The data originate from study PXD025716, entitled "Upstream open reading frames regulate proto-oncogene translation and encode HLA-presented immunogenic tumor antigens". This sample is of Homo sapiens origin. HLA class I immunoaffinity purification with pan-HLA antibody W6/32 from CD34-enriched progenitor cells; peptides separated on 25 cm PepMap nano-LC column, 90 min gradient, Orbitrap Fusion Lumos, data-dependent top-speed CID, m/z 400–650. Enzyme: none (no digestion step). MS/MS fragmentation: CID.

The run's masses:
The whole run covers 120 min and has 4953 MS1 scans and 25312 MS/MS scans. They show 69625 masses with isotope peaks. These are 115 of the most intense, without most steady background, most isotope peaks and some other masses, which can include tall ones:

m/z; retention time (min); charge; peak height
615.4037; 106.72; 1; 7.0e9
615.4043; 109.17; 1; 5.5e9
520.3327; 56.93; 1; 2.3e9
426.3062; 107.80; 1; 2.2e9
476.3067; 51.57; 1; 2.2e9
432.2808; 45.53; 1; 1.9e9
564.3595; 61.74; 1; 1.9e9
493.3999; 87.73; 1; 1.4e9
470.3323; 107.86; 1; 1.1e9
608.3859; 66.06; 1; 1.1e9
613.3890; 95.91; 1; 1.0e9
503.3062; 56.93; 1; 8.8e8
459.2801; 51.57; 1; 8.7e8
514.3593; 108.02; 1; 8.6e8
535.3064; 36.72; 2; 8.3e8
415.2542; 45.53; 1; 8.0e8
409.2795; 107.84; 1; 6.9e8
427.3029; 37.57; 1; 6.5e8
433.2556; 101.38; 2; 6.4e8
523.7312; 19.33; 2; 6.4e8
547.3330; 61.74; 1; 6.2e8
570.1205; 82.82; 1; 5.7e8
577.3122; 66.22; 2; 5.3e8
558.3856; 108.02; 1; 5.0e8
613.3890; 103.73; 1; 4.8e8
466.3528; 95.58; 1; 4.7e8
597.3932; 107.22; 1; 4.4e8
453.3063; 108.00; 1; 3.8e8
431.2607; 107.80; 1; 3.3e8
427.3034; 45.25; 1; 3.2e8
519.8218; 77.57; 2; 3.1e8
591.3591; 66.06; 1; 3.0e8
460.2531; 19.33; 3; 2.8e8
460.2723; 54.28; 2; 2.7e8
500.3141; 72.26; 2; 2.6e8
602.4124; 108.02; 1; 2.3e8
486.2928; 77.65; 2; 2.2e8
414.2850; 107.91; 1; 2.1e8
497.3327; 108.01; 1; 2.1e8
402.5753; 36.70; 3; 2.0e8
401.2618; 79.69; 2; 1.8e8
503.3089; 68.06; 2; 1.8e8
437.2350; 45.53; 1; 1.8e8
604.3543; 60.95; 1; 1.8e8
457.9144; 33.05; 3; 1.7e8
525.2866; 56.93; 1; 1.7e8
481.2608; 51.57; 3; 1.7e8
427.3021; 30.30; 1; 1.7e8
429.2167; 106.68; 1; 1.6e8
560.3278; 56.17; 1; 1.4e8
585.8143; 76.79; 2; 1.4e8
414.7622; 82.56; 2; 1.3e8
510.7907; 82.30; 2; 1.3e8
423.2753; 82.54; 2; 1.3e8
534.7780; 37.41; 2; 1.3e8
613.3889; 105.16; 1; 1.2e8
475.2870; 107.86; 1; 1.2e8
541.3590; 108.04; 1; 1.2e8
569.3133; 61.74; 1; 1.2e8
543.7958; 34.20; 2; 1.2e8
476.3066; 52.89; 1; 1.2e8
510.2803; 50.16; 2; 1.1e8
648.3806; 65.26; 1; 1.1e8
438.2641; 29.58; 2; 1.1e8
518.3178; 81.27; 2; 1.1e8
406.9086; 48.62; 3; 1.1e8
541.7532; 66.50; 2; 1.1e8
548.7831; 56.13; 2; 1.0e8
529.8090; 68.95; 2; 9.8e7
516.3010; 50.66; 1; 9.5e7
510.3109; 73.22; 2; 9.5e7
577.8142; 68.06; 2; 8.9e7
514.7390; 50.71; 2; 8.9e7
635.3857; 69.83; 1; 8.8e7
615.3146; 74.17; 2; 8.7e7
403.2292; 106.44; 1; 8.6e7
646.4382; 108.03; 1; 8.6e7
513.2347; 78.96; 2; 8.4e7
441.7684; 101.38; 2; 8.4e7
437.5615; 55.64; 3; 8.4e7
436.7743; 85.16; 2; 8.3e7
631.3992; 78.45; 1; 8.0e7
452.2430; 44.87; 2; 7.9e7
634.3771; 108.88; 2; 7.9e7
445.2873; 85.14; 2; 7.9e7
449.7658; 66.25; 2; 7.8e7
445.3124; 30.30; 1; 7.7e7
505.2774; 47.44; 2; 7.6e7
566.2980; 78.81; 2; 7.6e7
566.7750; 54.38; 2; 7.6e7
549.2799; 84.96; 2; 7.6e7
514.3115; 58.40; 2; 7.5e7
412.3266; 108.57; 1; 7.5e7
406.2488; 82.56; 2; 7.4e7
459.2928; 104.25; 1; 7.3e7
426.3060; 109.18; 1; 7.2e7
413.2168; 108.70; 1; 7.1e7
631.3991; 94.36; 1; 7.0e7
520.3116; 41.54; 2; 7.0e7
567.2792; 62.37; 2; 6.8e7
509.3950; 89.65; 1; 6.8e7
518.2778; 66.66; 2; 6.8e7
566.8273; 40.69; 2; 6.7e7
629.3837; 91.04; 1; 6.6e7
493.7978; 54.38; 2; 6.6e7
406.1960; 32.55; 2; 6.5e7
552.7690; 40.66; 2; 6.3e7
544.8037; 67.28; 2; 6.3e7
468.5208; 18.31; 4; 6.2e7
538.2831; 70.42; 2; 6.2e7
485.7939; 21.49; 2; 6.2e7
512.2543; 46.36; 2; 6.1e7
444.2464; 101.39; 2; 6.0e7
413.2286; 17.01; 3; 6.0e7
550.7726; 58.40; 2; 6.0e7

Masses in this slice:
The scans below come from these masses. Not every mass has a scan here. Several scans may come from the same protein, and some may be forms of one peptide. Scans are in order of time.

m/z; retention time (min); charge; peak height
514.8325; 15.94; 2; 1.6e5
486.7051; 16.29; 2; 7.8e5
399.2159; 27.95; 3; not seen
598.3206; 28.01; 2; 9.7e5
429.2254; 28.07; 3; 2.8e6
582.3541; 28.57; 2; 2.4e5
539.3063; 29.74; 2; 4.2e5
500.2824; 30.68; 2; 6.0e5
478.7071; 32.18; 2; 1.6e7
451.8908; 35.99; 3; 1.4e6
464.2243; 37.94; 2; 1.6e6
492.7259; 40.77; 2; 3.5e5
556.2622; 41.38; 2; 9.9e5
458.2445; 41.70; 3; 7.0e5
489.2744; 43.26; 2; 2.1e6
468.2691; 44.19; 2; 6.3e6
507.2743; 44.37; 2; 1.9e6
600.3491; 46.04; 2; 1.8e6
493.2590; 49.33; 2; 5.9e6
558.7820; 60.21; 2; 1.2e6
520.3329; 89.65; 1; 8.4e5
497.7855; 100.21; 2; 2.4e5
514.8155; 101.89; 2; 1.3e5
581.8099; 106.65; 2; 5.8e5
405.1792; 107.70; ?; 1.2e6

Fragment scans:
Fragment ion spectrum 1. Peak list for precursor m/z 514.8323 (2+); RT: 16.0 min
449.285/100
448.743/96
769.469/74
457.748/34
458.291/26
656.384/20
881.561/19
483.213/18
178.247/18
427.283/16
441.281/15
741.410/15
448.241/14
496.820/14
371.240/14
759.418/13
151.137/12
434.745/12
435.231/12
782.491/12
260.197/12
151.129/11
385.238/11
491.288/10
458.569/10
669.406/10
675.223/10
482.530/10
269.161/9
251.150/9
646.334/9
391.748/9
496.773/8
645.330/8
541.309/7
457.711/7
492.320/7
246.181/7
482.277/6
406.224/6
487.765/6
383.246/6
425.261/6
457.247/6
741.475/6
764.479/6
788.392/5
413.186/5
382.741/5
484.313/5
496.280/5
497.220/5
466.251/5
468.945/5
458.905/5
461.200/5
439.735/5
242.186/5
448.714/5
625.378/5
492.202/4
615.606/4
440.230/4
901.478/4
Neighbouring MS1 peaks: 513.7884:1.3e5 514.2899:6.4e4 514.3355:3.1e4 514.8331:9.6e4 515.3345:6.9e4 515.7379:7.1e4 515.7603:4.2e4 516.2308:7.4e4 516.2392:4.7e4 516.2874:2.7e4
Interpreted peaks: 260.197 (y2 +KL), 656.384 (b6), 769.469 (b7 +I), 385.238 (b7(2+)), 449.285 (b8(2+) +K), 242.186 (y2-H2O), 741.475 (a7)
Proposed peptide: SRKQGVIKL
Certainty: 85%
Could also be: LRTERLKI (5%)
More than one sequence is compatible with the scan.
Source protein: Microspherule protein 1 (MCRS1, Q96EZ8)

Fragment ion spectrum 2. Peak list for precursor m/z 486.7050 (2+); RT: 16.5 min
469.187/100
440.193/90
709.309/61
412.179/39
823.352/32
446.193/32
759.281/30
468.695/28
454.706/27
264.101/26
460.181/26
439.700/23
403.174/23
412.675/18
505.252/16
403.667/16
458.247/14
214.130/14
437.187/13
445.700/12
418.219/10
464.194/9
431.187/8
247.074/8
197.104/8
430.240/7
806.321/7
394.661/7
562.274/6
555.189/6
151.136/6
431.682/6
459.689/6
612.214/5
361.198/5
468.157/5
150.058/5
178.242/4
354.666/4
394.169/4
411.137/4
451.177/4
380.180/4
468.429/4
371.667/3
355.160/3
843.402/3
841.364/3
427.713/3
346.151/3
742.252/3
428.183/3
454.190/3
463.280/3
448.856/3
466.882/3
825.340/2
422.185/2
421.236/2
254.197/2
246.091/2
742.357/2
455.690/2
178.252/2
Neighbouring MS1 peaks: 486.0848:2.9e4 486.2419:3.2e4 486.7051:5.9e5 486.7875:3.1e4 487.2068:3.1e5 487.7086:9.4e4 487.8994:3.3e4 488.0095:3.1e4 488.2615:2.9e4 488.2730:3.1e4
Interpreted peaks: 150.058 (y1 +M), 264.101 (y2 +N), 411.137 (y3 +M(+15.99)), 468.157 (y4 +G), 555.189 (y5 +S), 612.214 (y6 +G), 759.281 (y7 +F), 214.130 (b2 +GR), 361.198 (b3 +F), 418.219 (b4 +G), 505.252 (b5 +S), 562.274 (b6 +G), 709.309 (b7 +M(+15.99)), 355.160 (b7(2+)), 823.352 (b8 +N), 412.179 (b8(2+)), 246.091 (y2-H2O), 247.074 (y2-NH3), 742.252 (y7-NH3), 197.104 (b2-NH3), 346.151 (b7-H2O(2+)), 806.321 (b8-NH3), 403.174 (b8-H2O(2+)), 403.667 (b8-NH3(2+)), 454.706 (parent-CH4SO(2+))
Proposed peptide: GRFGSGM(+15.99)NM
Certainty: 99%
Could also be: none in contention
Source protein: Heterogeneous nuclear ribonucleoprotein M (HNRNPM, P52272)

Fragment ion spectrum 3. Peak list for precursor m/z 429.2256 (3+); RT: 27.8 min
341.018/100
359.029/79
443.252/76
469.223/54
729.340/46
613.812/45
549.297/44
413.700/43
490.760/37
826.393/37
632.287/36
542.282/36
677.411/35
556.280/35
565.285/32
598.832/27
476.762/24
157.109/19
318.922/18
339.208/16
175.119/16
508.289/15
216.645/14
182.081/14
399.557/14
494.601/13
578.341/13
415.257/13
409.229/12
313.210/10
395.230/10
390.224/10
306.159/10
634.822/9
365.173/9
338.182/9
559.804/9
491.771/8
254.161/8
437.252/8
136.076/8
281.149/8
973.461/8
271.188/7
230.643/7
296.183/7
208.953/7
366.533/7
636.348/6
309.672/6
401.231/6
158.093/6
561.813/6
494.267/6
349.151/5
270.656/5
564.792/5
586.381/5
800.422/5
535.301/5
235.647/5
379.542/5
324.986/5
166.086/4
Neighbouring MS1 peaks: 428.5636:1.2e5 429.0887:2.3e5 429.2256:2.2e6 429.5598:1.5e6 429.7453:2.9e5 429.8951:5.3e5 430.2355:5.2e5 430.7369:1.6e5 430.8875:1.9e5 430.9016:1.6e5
Interpreted peaks: 175.119 (y1 +R), 306.159 (y2 +M), 469.223 (y3 +Y), 632.287 (y4 +Y), 729.340 (y5 +P), 365.173 (y5(2+)), 826.393 (y6 +P), 413.700 (y6(2+)), 973.461 (y7 +F), 565.285 (y8(2+) +R), 313.210 (b2 +RR), 157.109 (b2(2+)), 230.643 (b3(2+) +F), 409.229 (b6(2+) +PPY), 490.760 (b7(2+) +Y), 556.280 (b8(2+) +M), 158.093 (y1-NH3), 296.183 (b2-NH3), 443.252 (b3-NH3), 270.656 (b4-NH3(2+)), 800.422 (b6-NH3), 401.231 (int RFP), 136.076 (imm Y)
Proposed peptide: RRFPPYYMR
Certainty: 99%
Could also be: none in contention
Source protein: Y-box-binding protein 1 (YBX1, P67809)

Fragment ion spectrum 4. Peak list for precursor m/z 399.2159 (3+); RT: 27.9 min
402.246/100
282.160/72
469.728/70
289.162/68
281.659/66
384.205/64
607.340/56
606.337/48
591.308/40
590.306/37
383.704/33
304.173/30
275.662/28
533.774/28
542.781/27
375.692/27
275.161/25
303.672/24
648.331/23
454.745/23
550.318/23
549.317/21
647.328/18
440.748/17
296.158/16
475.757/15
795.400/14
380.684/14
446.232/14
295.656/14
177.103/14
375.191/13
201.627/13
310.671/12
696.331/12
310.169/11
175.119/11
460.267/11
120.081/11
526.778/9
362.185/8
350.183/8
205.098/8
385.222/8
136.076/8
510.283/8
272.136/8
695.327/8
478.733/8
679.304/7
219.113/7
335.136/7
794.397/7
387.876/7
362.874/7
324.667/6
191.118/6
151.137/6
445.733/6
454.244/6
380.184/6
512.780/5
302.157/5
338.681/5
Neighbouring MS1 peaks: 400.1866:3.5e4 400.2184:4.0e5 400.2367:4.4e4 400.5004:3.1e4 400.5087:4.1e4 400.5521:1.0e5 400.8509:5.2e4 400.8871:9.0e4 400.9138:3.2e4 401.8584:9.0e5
Interpreted peaks: 175.119 (y1 +R), 289.162 (y2 +N), 402.246 (y3 +I), 201.627 (y3(2+)), 549.317 (y4 +F), 275.161 (y4(2+)), 606.337 (y5 +G), 303.672 (y5(2+)), 590.306 (b5), 295.656 (b5(2+)), 647.328 (b6 +G), 794.397 (b7 +F), 454.244 (b8(2+) +I), 272.136 (y2-NH3), 385.222 (y3-NH3), 120.081 (b2-NH3(2+)), 177.103 (b3-NH3(2+)), 445.733 (b8-NH3(2+)), 335.136 (int NGY), 136.076 (imm Y)
Proposed peptide: VRNGYGFINR
Certainty: 99%
Could also be: none in contention
Source protein: Y-box-binding protein 1 (YBX1, P67809) (or a close relative)

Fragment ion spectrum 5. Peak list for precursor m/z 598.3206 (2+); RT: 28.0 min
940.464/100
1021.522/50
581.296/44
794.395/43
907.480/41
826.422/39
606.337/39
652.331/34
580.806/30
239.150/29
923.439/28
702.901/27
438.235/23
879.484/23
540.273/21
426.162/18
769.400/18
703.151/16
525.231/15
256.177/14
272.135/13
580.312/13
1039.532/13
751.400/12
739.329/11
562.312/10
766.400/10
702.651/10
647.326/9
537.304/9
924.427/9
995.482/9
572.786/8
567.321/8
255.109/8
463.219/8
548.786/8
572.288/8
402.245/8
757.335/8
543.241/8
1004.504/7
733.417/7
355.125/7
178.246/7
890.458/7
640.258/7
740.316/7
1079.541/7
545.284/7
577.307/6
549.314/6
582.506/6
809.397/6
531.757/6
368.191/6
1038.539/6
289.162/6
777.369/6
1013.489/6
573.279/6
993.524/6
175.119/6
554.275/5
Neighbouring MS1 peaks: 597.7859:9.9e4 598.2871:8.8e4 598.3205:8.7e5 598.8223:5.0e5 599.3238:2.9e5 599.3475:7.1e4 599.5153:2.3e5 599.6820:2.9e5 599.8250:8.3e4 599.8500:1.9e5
The same neutral mass as scan 4, in a different charge state and at about the same time. The peaks in common include scan 4's b6, b7, y1, y2, y3, y4 and y5.
Interpreted peaks: 175.119 (y1 +R), 289.162 (y2 +N), 402.245 (y3 +I), 549.314 (y4 +F), 606.337 (y5 +G), 769.400 (y6 +Y), 826.422 (y7 +G), 940.464 (y8 +N), 548.786 (y9(2+) +R), 256.177 (b2 +VR), 647.326 (b6), 794.395 (b7 +F), 907.480 (b8 +I), 1021.522 (b9 +N), 272.135 (y2-NH3), 809.397 (y7-NH3), 923.439 (y8-NH3), 1079.541 (y9-NH3), 540.273 (y9-NH3(2+)), 239.150 (b2-NH3), 573.279 (b5-NH3), 777.369 (b7-NH3), 890.458 (b8-NH3), 1004.504 (b9-NH3), 766.400 (a7), 879.484 (a8), 993.524 (a9)
Proposed peptide: VRNGYGFINR
Certainty: 99%
Could also be: none in contention
Source protein: Y-box-binding protein 1 (YBX1, P67809) (or a close relative)

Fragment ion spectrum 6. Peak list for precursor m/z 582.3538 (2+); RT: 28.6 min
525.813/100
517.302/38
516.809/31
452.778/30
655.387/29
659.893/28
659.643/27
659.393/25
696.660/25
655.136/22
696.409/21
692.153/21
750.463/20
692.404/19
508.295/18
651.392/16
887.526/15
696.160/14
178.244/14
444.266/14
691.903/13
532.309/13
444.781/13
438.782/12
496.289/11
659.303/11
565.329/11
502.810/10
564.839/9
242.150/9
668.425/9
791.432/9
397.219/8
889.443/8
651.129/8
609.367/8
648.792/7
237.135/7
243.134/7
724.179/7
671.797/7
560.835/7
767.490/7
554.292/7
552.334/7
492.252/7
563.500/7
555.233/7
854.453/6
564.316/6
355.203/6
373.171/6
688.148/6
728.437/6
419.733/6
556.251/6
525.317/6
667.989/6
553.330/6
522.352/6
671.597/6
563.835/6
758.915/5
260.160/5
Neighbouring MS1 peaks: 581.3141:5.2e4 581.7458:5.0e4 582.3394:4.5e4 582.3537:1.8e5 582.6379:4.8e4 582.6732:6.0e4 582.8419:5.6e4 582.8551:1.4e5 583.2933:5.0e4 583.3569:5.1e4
Interpreted peaks: 260.160 (y2 +QL), 397.219 (y3 +H), 496.289 (y4 +V), 668.425 (b5), 767.490 (b6 +V), 452.778 (b7(2+) +H), 516.809 (b8(2+) +Q), 242.150 (y2-H2O), 243.134 (y2-NH3), 522.352 (b4-NH3), 651.392 (b5-NH3), 750.463 (b6-NH3), 887.526 (b7-NH3), 444.266 (b7-NH3(2+)), 508.295 (b8-NH3(2+))
Proposed peptide: RRLLEVHQL
Certainty: 99%
Could also be: none in contention
Source protein: Zinc finger protein 574 (ZNF574, Q6ZN55)

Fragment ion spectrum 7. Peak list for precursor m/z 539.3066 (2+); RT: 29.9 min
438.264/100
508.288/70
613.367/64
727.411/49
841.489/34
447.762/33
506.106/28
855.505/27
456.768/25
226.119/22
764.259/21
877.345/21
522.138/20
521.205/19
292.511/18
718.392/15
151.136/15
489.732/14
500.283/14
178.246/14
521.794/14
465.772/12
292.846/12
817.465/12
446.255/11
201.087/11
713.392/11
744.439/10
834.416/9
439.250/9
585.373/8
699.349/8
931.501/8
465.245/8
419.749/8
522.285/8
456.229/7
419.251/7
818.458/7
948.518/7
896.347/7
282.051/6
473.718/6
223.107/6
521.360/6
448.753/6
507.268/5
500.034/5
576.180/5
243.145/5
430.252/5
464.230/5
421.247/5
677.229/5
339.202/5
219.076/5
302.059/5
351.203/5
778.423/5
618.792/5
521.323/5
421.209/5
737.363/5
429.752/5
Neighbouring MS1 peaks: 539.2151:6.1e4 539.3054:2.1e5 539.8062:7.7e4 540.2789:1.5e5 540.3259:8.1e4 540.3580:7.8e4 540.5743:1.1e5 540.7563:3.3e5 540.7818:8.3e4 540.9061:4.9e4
Interpreted peaks: 223.107 (y2 +GF), 351.203 (y3 +K), 465.245 (y4 +N), 500.283 (b4), 613.367 (b5 +I), 727.411 (b6 +N), 855.505 (b7 +K), 456.768 (b8(2+) +G), 419.251 (b7-H2O(2+)), 447.762 (b8-H2O(2+)), 585.373 (a5), 419.749 (b7-H2O(2+) iso1)
Proposed peptide: RETLINKGF
Certainty: 99%
Could also be: none in contention
Source protein: Aspartate--tRNA ligase, cytoplasmic (DARS1, P14868)

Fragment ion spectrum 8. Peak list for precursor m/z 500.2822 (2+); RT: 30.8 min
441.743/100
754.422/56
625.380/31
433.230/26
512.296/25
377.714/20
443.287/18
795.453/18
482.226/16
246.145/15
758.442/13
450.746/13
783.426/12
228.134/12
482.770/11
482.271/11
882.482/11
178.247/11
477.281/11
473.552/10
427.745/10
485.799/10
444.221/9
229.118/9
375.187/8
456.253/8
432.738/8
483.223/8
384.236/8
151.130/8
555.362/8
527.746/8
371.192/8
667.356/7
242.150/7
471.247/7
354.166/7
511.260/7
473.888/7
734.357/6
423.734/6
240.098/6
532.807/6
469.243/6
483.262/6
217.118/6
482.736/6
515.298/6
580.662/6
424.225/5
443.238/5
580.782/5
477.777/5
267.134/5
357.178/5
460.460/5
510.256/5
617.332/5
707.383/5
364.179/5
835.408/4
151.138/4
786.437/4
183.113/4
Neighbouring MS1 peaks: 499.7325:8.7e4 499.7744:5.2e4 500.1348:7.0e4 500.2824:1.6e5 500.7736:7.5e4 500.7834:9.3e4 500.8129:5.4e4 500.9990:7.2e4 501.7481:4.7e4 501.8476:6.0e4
Interpreted peaks: 246.145 (y2 +QV), 375.187 (y3 +E), 786.437 (y7), 384.236 (b4), 512.296 (b5 +Q), 625.380 (b6 +L), 754.422 (b7 +E), 377.714 (b7(2+)), 882.482 (b8 +Q), 441.743 (b8(2+)), 228.134 (y2-H2O), 229.118 (y2-NH3), 357.178 (y3-H2O), 471.247 (y4-NH3), 432.738 (b8-H2O(2+)), 433.230 (b8-NH3(2+)), 242.150 (int QL), 371.192 (int QLE)
Proposed peptide: GRVAQLEQV
Certainty: 99%
Could also be: none in contention
Source protein: Small nuclear ribonucleoprotein Sm D3 (SNRPD3, P62318)

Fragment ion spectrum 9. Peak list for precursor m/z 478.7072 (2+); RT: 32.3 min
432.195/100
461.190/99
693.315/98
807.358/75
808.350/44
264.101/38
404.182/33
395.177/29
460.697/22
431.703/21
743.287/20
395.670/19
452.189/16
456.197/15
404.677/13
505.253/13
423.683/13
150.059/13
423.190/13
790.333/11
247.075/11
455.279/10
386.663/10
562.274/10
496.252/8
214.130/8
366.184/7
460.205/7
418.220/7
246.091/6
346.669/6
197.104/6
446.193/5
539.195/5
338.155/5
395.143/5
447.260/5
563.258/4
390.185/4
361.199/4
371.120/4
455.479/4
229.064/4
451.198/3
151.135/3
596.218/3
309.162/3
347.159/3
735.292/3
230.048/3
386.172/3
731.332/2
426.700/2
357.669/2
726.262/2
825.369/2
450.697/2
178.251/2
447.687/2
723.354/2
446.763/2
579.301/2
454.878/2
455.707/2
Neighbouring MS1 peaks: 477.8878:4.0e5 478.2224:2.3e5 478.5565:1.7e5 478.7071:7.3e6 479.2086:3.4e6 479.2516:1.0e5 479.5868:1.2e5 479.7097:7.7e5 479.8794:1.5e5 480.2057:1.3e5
Against scan 2, the neutral mass is about 16.00 Da lighter. The peaks in common include scan 2's b2, b3, b4, b5, b6, y1 and y2. Shifted by that mass, divided by the ion's charge: scan 2's b7 to 693.315, b7(2+) to 347.159, b8 to 807.358, b8(2+) to 404.182, y3 to 395.143.
Interpreted peaks: 150.059 (y1 +M), 264.101 (y2 +N), 395.143 (y3 +M), 539.195 (y5 +SG), 596.218 (y6 +G), 743.287 (y7 +F), 214.130 (b2 +GR), 361.199 (b3 +F), 418.220 (b4 +G), 505.253 (b5 +S), 562.274 (b6 +G), 693.315 (b7 +M), 347.159 (b7(2+)), 807.358 (b8 +N), 404.182 (b8(2+)), 246.091 (y2-H2O), 247.075 (y2-NH3), 726.262 (y7-NH3), 197.104 (b2-NH3), 338.155 (b7-H2O(2+)), 790.333 (b8-NH3), 395.177 (b8-H2O(2+)), 395.670 (b8-NH3(2+))
Proposed peptide: GRFGSGMNM
Certainty: 99%
Could also be: none in contention
Source protein: Heterogeneous nuclear ribonucleoprotein M (HNRNPM, P52272)

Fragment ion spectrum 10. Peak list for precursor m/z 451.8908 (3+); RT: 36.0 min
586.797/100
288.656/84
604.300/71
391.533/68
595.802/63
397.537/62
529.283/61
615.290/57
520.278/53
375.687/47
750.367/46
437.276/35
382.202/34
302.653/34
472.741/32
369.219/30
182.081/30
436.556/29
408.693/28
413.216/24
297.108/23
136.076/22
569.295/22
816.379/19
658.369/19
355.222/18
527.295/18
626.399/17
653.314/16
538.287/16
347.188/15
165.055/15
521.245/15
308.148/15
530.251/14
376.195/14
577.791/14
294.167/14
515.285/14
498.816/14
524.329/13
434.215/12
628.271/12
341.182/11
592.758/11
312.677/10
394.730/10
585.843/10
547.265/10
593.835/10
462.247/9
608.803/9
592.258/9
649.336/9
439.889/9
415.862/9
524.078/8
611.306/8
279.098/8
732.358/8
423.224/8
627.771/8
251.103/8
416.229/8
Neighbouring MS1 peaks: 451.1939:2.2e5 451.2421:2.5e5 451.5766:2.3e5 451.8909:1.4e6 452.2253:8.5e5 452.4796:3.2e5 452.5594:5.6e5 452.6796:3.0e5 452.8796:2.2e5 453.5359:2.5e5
Interpreted peaks: 182.081 (y1 +Y), 297.108 (y2 +D), 538.287 (y4 +KI), 653.314 (y5 +D), 750.367 (y6 +P), 375.687 (y6(2+)), 608.803 (y9(2+) +RFY), 294.167 (b2 +HR), 604.300 (b4 +FY), 302.653 (b4(2+)), 816.379 (b6 +PD), 408.693 (b6(2+)), 472.741 (b7(2+) +K), 529.283 (b8(2+) +I), 586.797 (b9(2+) +D), 279.098 (y2-H2O), 520.278 (y4-H2O), 732.358 (y6-H2O), 423.224 (b3-H2O), 577.791 (b9-H2O(2+)), 341.182 (int PDK), 569.295 (int PDKID), 136.076 (imm Y)
Proposed peptide: HRFYPDKIDY
Certainty: 99%
Could also be: none in contention
Source protein: EH domain-binding protein 1-like protein 1 (EHBP1L1, Q8N3D4)

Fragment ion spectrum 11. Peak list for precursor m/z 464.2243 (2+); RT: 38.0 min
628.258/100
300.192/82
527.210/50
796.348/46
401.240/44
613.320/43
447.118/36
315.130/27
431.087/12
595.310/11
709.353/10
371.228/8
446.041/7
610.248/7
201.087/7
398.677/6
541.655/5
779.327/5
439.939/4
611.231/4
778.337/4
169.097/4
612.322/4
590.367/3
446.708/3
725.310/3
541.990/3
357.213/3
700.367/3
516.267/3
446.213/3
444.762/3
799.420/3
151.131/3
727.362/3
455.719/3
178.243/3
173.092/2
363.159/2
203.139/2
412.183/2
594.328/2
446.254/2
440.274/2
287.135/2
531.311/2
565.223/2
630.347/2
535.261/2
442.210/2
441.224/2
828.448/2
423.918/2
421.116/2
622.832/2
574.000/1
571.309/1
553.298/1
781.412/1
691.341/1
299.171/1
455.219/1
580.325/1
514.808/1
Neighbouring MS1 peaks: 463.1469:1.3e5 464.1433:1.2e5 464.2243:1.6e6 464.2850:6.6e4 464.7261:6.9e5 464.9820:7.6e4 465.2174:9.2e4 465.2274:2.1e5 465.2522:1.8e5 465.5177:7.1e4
Interpreted peaks: 203.139 (y2 +AL), 300.192 (y3 +P), 401.240 (y4 +T), 516.267 (y5 +D), 613.320 (y6 +P), 727.362 (y7 +N), 201.087 (b2 +AE), 315.130 (b3 +N), 412.183 (b4 +P), 527.210 (b5 +D), 628.258 (b6 +T), 725.310 (b7 +P), 796.348 (b8 +A), 595.310 (y6-H2O), 709.353 (y7-H2O), 610.248 (b6-H2O), 611.231 (b6-NH3), 778.337 (b8-H2O), 779.327 (b8-NH3), 173.092 (a2), 287.135 (a3), 455.219 (parent-H2O(2+)), 169.097 (int PA)
Proposed peptide: AENPDTPAL
Certainty: 99%
Could also be: none in contention
Source protein: Protein Daple (CCDC88C, Q9P219)

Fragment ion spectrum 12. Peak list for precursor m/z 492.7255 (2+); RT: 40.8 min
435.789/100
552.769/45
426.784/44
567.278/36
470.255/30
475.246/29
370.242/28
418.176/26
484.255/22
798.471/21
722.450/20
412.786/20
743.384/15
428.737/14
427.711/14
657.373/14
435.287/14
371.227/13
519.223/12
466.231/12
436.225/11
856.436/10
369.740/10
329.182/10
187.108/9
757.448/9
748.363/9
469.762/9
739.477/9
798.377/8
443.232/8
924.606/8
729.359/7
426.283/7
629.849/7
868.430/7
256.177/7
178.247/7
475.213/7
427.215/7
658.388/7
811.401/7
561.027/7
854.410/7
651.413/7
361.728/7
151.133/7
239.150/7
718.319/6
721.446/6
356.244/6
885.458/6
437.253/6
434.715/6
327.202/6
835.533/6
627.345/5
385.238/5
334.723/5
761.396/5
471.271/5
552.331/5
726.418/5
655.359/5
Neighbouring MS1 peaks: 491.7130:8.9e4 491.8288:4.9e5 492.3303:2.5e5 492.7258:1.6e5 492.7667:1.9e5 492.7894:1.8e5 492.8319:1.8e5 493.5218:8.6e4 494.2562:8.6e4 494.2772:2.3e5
Interpreted peaks: 466.231 (y4), 567.278 (y5 +T), 418.176 (b5), 519.223 (b6 +T), 718.319 (b8 +AQ), 748.363 (y8-H2O)
Proposed peptide: SMAGATAQTF
Certainty: 90%
Could also be: none in contention
Source protein: Mitochondrial adenyl nucleotide antiporter SLC25A24 (SLC25A24, Q6NUK1)

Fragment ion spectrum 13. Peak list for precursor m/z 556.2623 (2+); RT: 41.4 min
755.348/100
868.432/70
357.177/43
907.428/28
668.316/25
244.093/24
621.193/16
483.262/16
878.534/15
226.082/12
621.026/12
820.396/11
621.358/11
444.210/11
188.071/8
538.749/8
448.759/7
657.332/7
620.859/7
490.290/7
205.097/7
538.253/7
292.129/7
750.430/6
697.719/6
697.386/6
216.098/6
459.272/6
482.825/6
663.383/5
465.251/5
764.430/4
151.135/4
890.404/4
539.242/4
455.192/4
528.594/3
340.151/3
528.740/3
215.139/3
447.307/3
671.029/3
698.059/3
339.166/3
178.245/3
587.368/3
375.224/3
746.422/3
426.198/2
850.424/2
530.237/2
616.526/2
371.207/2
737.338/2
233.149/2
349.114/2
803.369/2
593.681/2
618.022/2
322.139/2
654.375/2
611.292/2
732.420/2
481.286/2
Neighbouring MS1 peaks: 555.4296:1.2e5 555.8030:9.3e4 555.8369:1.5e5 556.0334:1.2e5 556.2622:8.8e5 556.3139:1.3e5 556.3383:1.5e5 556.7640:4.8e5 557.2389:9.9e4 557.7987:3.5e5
Interpreted peaks: 205.097 (y1 +W), 292.129 (y2 +S), 455.192 (y3 +Y), 611.292 (y4 +R), 668.316 (y5 +G), 755.348 (y6 +S), 868.432 (y7 +I), 244.093 (b2 +NE), 357.177 (b3 +I), 444.210 (b4 +S), 657.332 (b6 +GR), 820.396 (b7 +Y), 907.428 (b8 +S), 737.338 (y6-H2O), 850.424 (y7-H2O), 226.082 (b2-H2O), 339.166 (b3-H2O), 340.151 (b3-NH3), 426.198 (b4-H2O), 803.369 (b7-NH3), 890.404 (b8-NH3), 216.098 (a2)
Proposed peptide: NEISGRYSW
Certainty: 99%
Could also be: none in contention
Source protein: T cell receptor alpha variable 19 (TRAV19, A0A0A6YYK7)

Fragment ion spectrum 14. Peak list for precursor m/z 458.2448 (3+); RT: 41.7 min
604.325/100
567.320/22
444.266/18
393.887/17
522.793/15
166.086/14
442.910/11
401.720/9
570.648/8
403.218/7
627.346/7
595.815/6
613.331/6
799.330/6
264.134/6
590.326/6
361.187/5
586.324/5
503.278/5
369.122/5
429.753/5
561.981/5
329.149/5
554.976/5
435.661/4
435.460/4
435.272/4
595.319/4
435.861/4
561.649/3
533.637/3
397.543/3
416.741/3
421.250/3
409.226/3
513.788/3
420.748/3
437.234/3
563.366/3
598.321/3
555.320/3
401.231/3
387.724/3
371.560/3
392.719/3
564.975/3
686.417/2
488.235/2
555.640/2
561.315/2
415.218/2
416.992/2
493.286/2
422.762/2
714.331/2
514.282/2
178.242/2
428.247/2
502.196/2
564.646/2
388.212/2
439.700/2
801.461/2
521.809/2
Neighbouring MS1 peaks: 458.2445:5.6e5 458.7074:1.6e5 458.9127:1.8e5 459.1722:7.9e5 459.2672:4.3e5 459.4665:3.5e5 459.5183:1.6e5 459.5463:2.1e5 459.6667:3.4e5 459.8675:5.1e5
Interpreted peaks: 166.086 (y1 +F), 329.149 (y2 +Y), 503.278 (b4), 429.753 (b7(2+) +NKL), 522.793 (b8(2+) +W), 604.325 (b9(2+) +Y), 420.748 (b7-H2O(2+)), 513.788 (b8-H2O(2+)), 514.282 (b8-NH3(2+)), 595.319 (b9-H2O(2+)), 595.815 (b9-NH3(2+)), 421.250 (b7-H2O(2+) iso1)
Proposed peptide: SRMKNKLWYF
Certainty: 90%
Could also be: none in contention
Source protein: Diacylglycerol kinase alpha (DGKA, P23743) (or a close relative)
Looks chimeric with: AMPDSPAEV/2 at m/z 458.71, with 415.218 (y4), 502.196 (b5), 714.331 (y7), 799.330 (b8)

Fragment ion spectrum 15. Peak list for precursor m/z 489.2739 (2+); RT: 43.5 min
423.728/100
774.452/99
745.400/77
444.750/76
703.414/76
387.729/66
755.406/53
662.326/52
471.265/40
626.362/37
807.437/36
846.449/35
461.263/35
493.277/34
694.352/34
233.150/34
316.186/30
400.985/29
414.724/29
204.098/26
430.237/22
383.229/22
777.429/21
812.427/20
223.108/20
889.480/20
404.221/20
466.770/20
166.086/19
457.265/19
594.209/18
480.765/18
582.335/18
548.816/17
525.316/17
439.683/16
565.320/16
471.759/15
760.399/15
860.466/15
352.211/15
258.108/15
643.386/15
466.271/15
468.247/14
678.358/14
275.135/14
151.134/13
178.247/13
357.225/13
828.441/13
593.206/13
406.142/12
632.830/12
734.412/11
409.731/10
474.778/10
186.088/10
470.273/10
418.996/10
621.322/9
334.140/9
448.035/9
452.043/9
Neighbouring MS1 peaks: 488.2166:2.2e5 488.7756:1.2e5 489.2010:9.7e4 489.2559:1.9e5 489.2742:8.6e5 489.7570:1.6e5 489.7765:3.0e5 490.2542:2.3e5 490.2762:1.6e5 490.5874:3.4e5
Interpreted peaks: 233.150 (y2 +TL), 621.322 (y6), 734.412 (y7 +L), 357.225 (b3 +SRL), 525.316 (b5 +PA), 582.335 (b6 +G), 745.400 (b7 +Y), 846.449 (b8 +T), 423.728 (b8(2+)), 828.441 (b8-H2O), 414.724 (b8-H2O(2+)), 480.765 (parent-NH3(2+))
Proposed peptide: SRLPAGYTL
Certainty: 99%
Could also be: none in contention
Source protein: Ataxin-1-like (ATXN1L, P0C7T5)
Looks chimeric with: HLIEPLANA/2 at m/z 489.27, with 204.098 (y2), 275.135 (y3), 493.277 (b4), 703.414 (b6), 774.452 (b7)

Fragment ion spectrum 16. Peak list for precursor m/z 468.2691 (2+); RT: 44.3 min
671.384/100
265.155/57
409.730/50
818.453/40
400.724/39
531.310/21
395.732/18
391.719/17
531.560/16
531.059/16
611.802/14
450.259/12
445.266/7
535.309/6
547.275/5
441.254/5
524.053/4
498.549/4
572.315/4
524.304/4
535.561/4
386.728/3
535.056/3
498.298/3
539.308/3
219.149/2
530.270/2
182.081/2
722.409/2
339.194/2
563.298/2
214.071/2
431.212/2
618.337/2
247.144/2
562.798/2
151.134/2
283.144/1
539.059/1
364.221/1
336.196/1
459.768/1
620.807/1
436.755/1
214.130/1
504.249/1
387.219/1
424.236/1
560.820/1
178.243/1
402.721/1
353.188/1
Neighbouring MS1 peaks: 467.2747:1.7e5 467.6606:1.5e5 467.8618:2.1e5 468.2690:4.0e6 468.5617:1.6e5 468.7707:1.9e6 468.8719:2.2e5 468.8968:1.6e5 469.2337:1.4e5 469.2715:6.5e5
Interpreted peaks: 265.155 (y2 +FV), 364.221 (y3 +V), 722.409 (y7), 214.130 (b2 +GR), 572.315 (b6), 671.384 (b7 +V), 336.196 (b7(2+)), 818.453 (b8 +F), 409.730 (b8(2+)), 247.144 (y2-H2O), 400.724 (b8-H2O(2+))
Proposed peptide: GRLGSTVFV
Certainty: 99%
Could also be: none in contention
Source protein: Heterogeneous nuclear ribonucleoprotein M (HNRNPM, P52272)

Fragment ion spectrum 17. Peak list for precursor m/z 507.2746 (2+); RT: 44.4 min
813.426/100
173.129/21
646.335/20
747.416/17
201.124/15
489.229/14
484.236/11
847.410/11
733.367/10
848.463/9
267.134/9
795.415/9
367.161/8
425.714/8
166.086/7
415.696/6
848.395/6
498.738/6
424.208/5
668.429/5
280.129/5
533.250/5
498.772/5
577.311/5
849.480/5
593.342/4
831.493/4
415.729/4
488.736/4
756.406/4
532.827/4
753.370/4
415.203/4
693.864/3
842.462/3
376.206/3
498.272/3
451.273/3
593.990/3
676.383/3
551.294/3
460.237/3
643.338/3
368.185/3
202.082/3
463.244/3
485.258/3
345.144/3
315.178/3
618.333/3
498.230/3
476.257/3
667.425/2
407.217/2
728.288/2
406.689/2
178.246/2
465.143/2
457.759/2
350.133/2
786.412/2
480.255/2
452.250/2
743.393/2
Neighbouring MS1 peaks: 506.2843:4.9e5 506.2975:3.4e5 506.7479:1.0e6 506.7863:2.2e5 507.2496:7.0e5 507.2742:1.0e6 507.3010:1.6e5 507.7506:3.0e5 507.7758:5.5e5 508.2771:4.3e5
Interpreted peaks: 166.086 (y1 +F), 267.134 (y2 +T), 593.342 (y5 +RVA), 756.406 (y6 +Y), 813.426 (y7 +G), 407.217 (y7(2+)), 201.124 (b2 +TV), 577.311 (b5 +GYR), 676.383 (b6 +V), 747.416 (b7 +A), 848.463 (b8 +T), 795.415 (y7-H2O), 415.729 (b8-H2O(2+)), 173.129 (a2), 498.272 (parent-H2O(2+))
Proposed peptide: TVGYRVATF
Certainty: 99%
Could also be: none in contention
Source protein: Dolichol-phosphate mannosyltransferase subunit 3 (DPM3, Q9P2X0)
Looks chimeric with: SARSMLSNF/2 at m/z 506.75, with 280.129 (y2), 315.178 (b3), 367.161 (y3), 533.250 (b5), 646.335 (b6), 733.367 (b7), 847.410 (b8)

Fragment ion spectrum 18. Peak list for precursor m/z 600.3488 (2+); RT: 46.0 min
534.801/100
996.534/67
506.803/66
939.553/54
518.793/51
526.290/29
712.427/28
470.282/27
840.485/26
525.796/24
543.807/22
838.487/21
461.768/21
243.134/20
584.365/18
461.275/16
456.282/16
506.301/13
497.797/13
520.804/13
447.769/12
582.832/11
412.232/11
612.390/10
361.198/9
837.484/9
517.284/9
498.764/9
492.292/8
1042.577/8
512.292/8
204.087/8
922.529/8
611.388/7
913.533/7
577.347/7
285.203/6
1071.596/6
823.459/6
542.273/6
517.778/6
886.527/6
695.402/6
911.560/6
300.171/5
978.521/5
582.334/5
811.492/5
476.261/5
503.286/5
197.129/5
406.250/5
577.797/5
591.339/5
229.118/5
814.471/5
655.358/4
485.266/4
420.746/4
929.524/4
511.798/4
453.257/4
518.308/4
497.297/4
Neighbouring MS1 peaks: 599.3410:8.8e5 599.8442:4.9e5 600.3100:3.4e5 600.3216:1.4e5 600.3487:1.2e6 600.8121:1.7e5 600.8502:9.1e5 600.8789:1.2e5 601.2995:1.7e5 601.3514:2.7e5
Interpreted peaks: 1071.596 (y8), 285.203 (b2 +KR), 584.365 (b4 +LW), 712.427 (b5 +Q), 840.485 (b6 +Q), 420.746 (b6(2+)), 939.553 (b7 +V), 470.282 (b7(2+)), 534.801 (b8(2+) +E), 243.134 (y2-H2O), 695.402 (b5-NH3), 823.459 (b6-NH3), 412.232 (b6-NH3(2+)), 922.529 (b7-NH3), 461.275 (b7-H2O(2+)), 461.768 (b7-NH3(2+)), 525.796 (b8-H2O(2+)), 526.290 (b8-NH3(2+)), 911.560 (a7), 591.339 (parent-H2O(2+)), 229.118 (int VE), 300.171 (int LW), 542.273 (int WQQV)
Proposed peptide: KRLWQQVEL
Certainty: 99%
Could also be: none in contention
Source protein: Protein Daple (CCDC88C, Q9P219)

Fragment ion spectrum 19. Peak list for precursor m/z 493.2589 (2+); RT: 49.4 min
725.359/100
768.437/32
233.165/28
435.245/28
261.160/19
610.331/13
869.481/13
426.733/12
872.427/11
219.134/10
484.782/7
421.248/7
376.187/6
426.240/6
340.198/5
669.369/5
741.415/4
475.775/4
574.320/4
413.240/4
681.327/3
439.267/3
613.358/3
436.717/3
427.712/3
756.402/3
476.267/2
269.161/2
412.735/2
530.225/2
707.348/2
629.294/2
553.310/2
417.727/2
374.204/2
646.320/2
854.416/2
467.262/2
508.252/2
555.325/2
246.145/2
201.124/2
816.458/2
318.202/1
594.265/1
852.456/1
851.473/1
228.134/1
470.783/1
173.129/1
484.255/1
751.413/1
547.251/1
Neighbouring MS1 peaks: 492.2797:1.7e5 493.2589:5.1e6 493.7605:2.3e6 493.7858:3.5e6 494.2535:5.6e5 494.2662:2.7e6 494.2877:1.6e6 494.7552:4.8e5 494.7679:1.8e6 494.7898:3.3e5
Interpreted peaks: 269.161 (y2 +HI), 340.198 (y3 +A), 439.267 (y4 +V), 553.310 (y5 +N), 610.331 (y6 +G), 725.359 (y7 +D), 872.427 (y8 +F), 436.717 (y8(2+)), 261.160 (b2 +IF), 376.187 (b3 +D), 547.251 (b5 +GN), 646.320 (b6 +V), 854.416 (b8 +AH), 427.712 (b8(2+)), 707.348 (y7-H2O), 530.225 (b5-NH3), 629.294 (b6-NH3), 233.165 (a2), 484.255 (parent-H2O(2+))
Proposed peptide: IFDGNVAHI
Certainty: 99%
Could also be: none in contention
Source protein: Utrophin (UTRN, P46939)

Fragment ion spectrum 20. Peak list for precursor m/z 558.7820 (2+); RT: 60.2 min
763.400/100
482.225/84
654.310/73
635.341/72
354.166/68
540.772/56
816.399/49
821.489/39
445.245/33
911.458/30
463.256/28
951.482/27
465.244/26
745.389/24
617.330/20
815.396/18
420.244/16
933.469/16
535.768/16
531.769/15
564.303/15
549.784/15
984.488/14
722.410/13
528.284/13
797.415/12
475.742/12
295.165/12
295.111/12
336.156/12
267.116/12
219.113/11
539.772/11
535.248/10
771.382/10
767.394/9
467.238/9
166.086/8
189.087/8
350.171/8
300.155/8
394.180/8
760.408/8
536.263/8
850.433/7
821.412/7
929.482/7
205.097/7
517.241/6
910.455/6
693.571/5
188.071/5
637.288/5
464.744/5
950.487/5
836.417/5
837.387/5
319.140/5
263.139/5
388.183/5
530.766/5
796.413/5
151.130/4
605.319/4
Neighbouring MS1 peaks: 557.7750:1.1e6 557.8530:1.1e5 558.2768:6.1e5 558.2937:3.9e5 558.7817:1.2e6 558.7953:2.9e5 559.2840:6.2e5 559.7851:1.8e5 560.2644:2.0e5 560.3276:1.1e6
Interpreted peaks: 166.086 (y1 +F), 354.166 (y3 +ST), 482.225 (y4 +Q), 654.310 (y6 +TA), 767.394 (y7 +I), 263.139 (b2 +VY), 350.171 (b3 +S), 463.256 (b4 +I), 564.303 (b5 +T), 635.341 (b6 +A), 763.400 (b7 +Q), 850.433 (b8 +S), 951.482 (b9 +T), 336.156 (y3-H2O), 535.248 (y5-H2O), 637.288 (y6-NH3), 836.417 (y8-H2O), 445.245 (b4-H2O), 617.330 (b6-H2O), 745.389 (b7-H2O), 933.469 (b9-H2O), 189.087 (int ST), 388.183 (int TAQS)
Proposed peptide: VYSITAQSTF
Certainty: 99%
Could also be: none in contention
Source protein: Ras-related protein Rap-1A (RAP1A, P62834) (or a close relative)

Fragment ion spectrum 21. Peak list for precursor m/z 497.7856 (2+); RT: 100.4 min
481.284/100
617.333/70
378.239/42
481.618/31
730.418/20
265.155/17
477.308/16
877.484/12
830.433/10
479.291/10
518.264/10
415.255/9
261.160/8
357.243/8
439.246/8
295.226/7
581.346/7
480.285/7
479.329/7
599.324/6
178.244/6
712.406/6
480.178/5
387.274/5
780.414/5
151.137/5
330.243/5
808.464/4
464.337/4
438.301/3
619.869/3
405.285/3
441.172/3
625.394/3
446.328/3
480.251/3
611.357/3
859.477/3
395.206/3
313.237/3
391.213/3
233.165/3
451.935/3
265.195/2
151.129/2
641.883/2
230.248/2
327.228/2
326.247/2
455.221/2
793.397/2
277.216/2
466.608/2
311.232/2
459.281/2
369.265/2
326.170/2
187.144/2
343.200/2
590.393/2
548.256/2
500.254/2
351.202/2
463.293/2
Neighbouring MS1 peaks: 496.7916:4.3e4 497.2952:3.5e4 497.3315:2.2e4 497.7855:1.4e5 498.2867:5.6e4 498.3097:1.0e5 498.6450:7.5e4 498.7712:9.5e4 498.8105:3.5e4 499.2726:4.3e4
Interpreted peaks: 265.155 (y2 +FV), 378.239 (y3 +I), 477.308 (y4 +V), 590.393 (y5 +I), 518.264 (b5), 617.333 (b6 +V), 730.418 (b7 +I), 877.484 (b8 +F), 500.254 (b5-H2O), 599.324 (b6-H2O), 712.406 (b7-H2O), 859.477 (b8-H2O), 187.144 (a2), 326.247 (int IVI)
Proposed peptide: TLSCIVIFV
Certainty: 45%
Could also be: TLSCVIIFV (30%)
Two adjacent residues could be the other way round.

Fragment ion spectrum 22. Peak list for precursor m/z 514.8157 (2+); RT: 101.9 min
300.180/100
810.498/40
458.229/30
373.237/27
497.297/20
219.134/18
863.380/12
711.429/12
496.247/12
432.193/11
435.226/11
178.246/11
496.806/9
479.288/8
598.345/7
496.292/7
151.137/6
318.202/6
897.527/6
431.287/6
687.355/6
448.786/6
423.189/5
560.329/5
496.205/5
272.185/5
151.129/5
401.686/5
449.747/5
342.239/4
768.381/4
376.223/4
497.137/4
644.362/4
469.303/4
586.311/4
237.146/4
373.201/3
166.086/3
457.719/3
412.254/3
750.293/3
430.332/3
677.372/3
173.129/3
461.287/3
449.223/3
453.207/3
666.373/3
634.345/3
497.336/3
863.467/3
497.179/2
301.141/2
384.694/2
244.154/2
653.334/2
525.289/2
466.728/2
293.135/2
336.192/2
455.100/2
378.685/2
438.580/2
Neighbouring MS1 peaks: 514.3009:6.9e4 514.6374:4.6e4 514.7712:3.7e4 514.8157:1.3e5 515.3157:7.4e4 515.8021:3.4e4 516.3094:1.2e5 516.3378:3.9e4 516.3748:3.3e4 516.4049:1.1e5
Interpreted peaks: 219.134 (y2 +SL), 318.202 (y3 +V), 431.287 (y4 +L), 560.329 (y5 +E), 469.303 (b4), 598.345 (b5 +E), 711.429 (b6 +L), 810.498 (b7 +V), 897.527 (b8 +S)
Proposed peptide: LLLEELVSL
Certainty: 98%
Could also be: none in contention
Source protein: EH domain-binding protein 1-like protein 1 (EHBP1L1, Q8N3D4)

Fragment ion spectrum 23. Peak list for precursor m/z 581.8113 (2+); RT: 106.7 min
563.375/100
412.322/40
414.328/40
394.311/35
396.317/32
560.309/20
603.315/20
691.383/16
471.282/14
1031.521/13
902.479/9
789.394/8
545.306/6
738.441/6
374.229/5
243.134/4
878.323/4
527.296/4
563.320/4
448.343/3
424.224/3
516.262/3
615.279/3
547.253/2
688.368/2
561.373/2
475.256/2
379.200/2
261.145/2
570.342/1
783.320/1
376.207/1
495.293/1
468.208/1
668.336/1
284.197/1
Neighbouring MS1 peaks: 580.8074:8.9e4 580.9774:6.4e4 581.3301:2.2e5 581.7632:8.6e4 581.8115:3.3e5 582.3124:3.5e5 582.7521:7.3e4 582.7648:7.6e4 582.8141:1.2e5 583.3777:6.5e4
Interpreted peaks: 261.145 (y2 +EL), 374.229 (y3 +L), 560.309 (y4 +W), 688.368 (y5 +Q), 475.256 (b4), 603.315 (b5 +Q), 789.394 (b6 +W), 902.479 (b7 +L), 1031.521 (b8 +E), 243.134 (y2-H2O)
Proposed peptide: VFDLQWLEL
Certainty: 99%
Could also be: none in contention
Source protein: Protein Daple (CCDC88C, Q9P219)

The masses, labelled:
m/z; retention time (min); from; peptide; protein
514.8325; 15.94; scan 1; SRKQGVIKL; MCRS1
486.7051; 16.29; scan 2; GRFGSGM(+15.99)NM; HNRNPM
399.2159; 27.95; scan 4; VRNGYGFINR; YBX1 (or a close relative)
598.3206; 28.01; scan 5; VRNGYGFINR; YBX1 (or a close relative)
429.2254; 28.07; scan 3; RRFPPYYMR; YBX1
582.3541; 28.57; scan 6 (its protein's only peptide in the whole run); RRLLEVHQL; ZNF574 (rests on one peptide)
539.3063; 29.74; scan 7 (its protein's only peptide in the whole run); RETLINKGF; DARS1 (rests on one peptide)
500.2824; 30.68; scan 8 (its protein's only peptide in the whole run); GRVAQLEQV; SNRPD3 (rests on one peptide)
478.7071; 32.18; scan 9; GRFGSGMNM; HNRNPM
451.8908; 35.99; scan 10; HRFYPDKIDY; EHBP1L1
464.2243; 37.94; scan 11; AENPDTPAL; CCDC88C
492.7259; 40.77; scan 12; SMAGATAQTF; SLC25A24
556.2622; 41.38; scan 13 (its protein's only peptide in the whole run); NEISGRYSW; TRAV19 (rests on one peptide)
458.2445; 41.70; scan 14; SRMKNKLWYF; DGKA (or a close relative)
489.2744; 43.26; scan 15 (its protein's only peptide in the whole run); SRLPAGYTL; ATXN1L (rests on one peptide)
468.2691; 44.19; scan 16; GRLGSTVFV; HNRNPM
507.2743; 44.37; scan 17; TVGYRVATF; DPM3
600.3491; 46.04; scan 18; KRLWQQVEL; CCDC88C
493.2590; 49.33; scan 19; IFDGNVAHI; UTRN
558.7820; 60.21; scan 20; VYSITAQSTF; RAP1A (or a close relative)
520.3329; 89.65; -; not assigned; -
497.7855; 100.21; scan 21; TLSCIVIFV (only a guess); -
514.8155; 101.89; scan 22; LLLEELVSL; EHBP1L1
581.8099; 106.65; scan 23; VFDLQWLEL; CCDC88C
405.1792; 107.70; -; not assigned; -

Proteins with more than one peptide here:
- Scans 2, 9 and 16: 2 peptides of Heterogeneous nuclear ribonucleoprotein M (HNRNPM, P52272). These scans cover residues 200-208 and 361-369 of its 730 residues.
- Scans 3, 4 and 5: 2 peptides of Y-box-binding protein 1 (YBX1, P67809). These scans cover residues 68-77 and 191-199 of its 324 residues. 1 of the peptides could also come from a close relative.
- Scans 10 and 22: 2 peptides of EH domain-binding protein 1-like protein 1 (EHBP1L1, Q8N3D4). These scans cover residues 1077-1086 and 1466-1474 of its 1523 residues.
- Scans 11, 18 and 23: 3 peptides of Protein Daple (CCDC88C, Q9P219). These scans cover residues 169-177, 842-850 and 1455-1463 of its 2028 residues.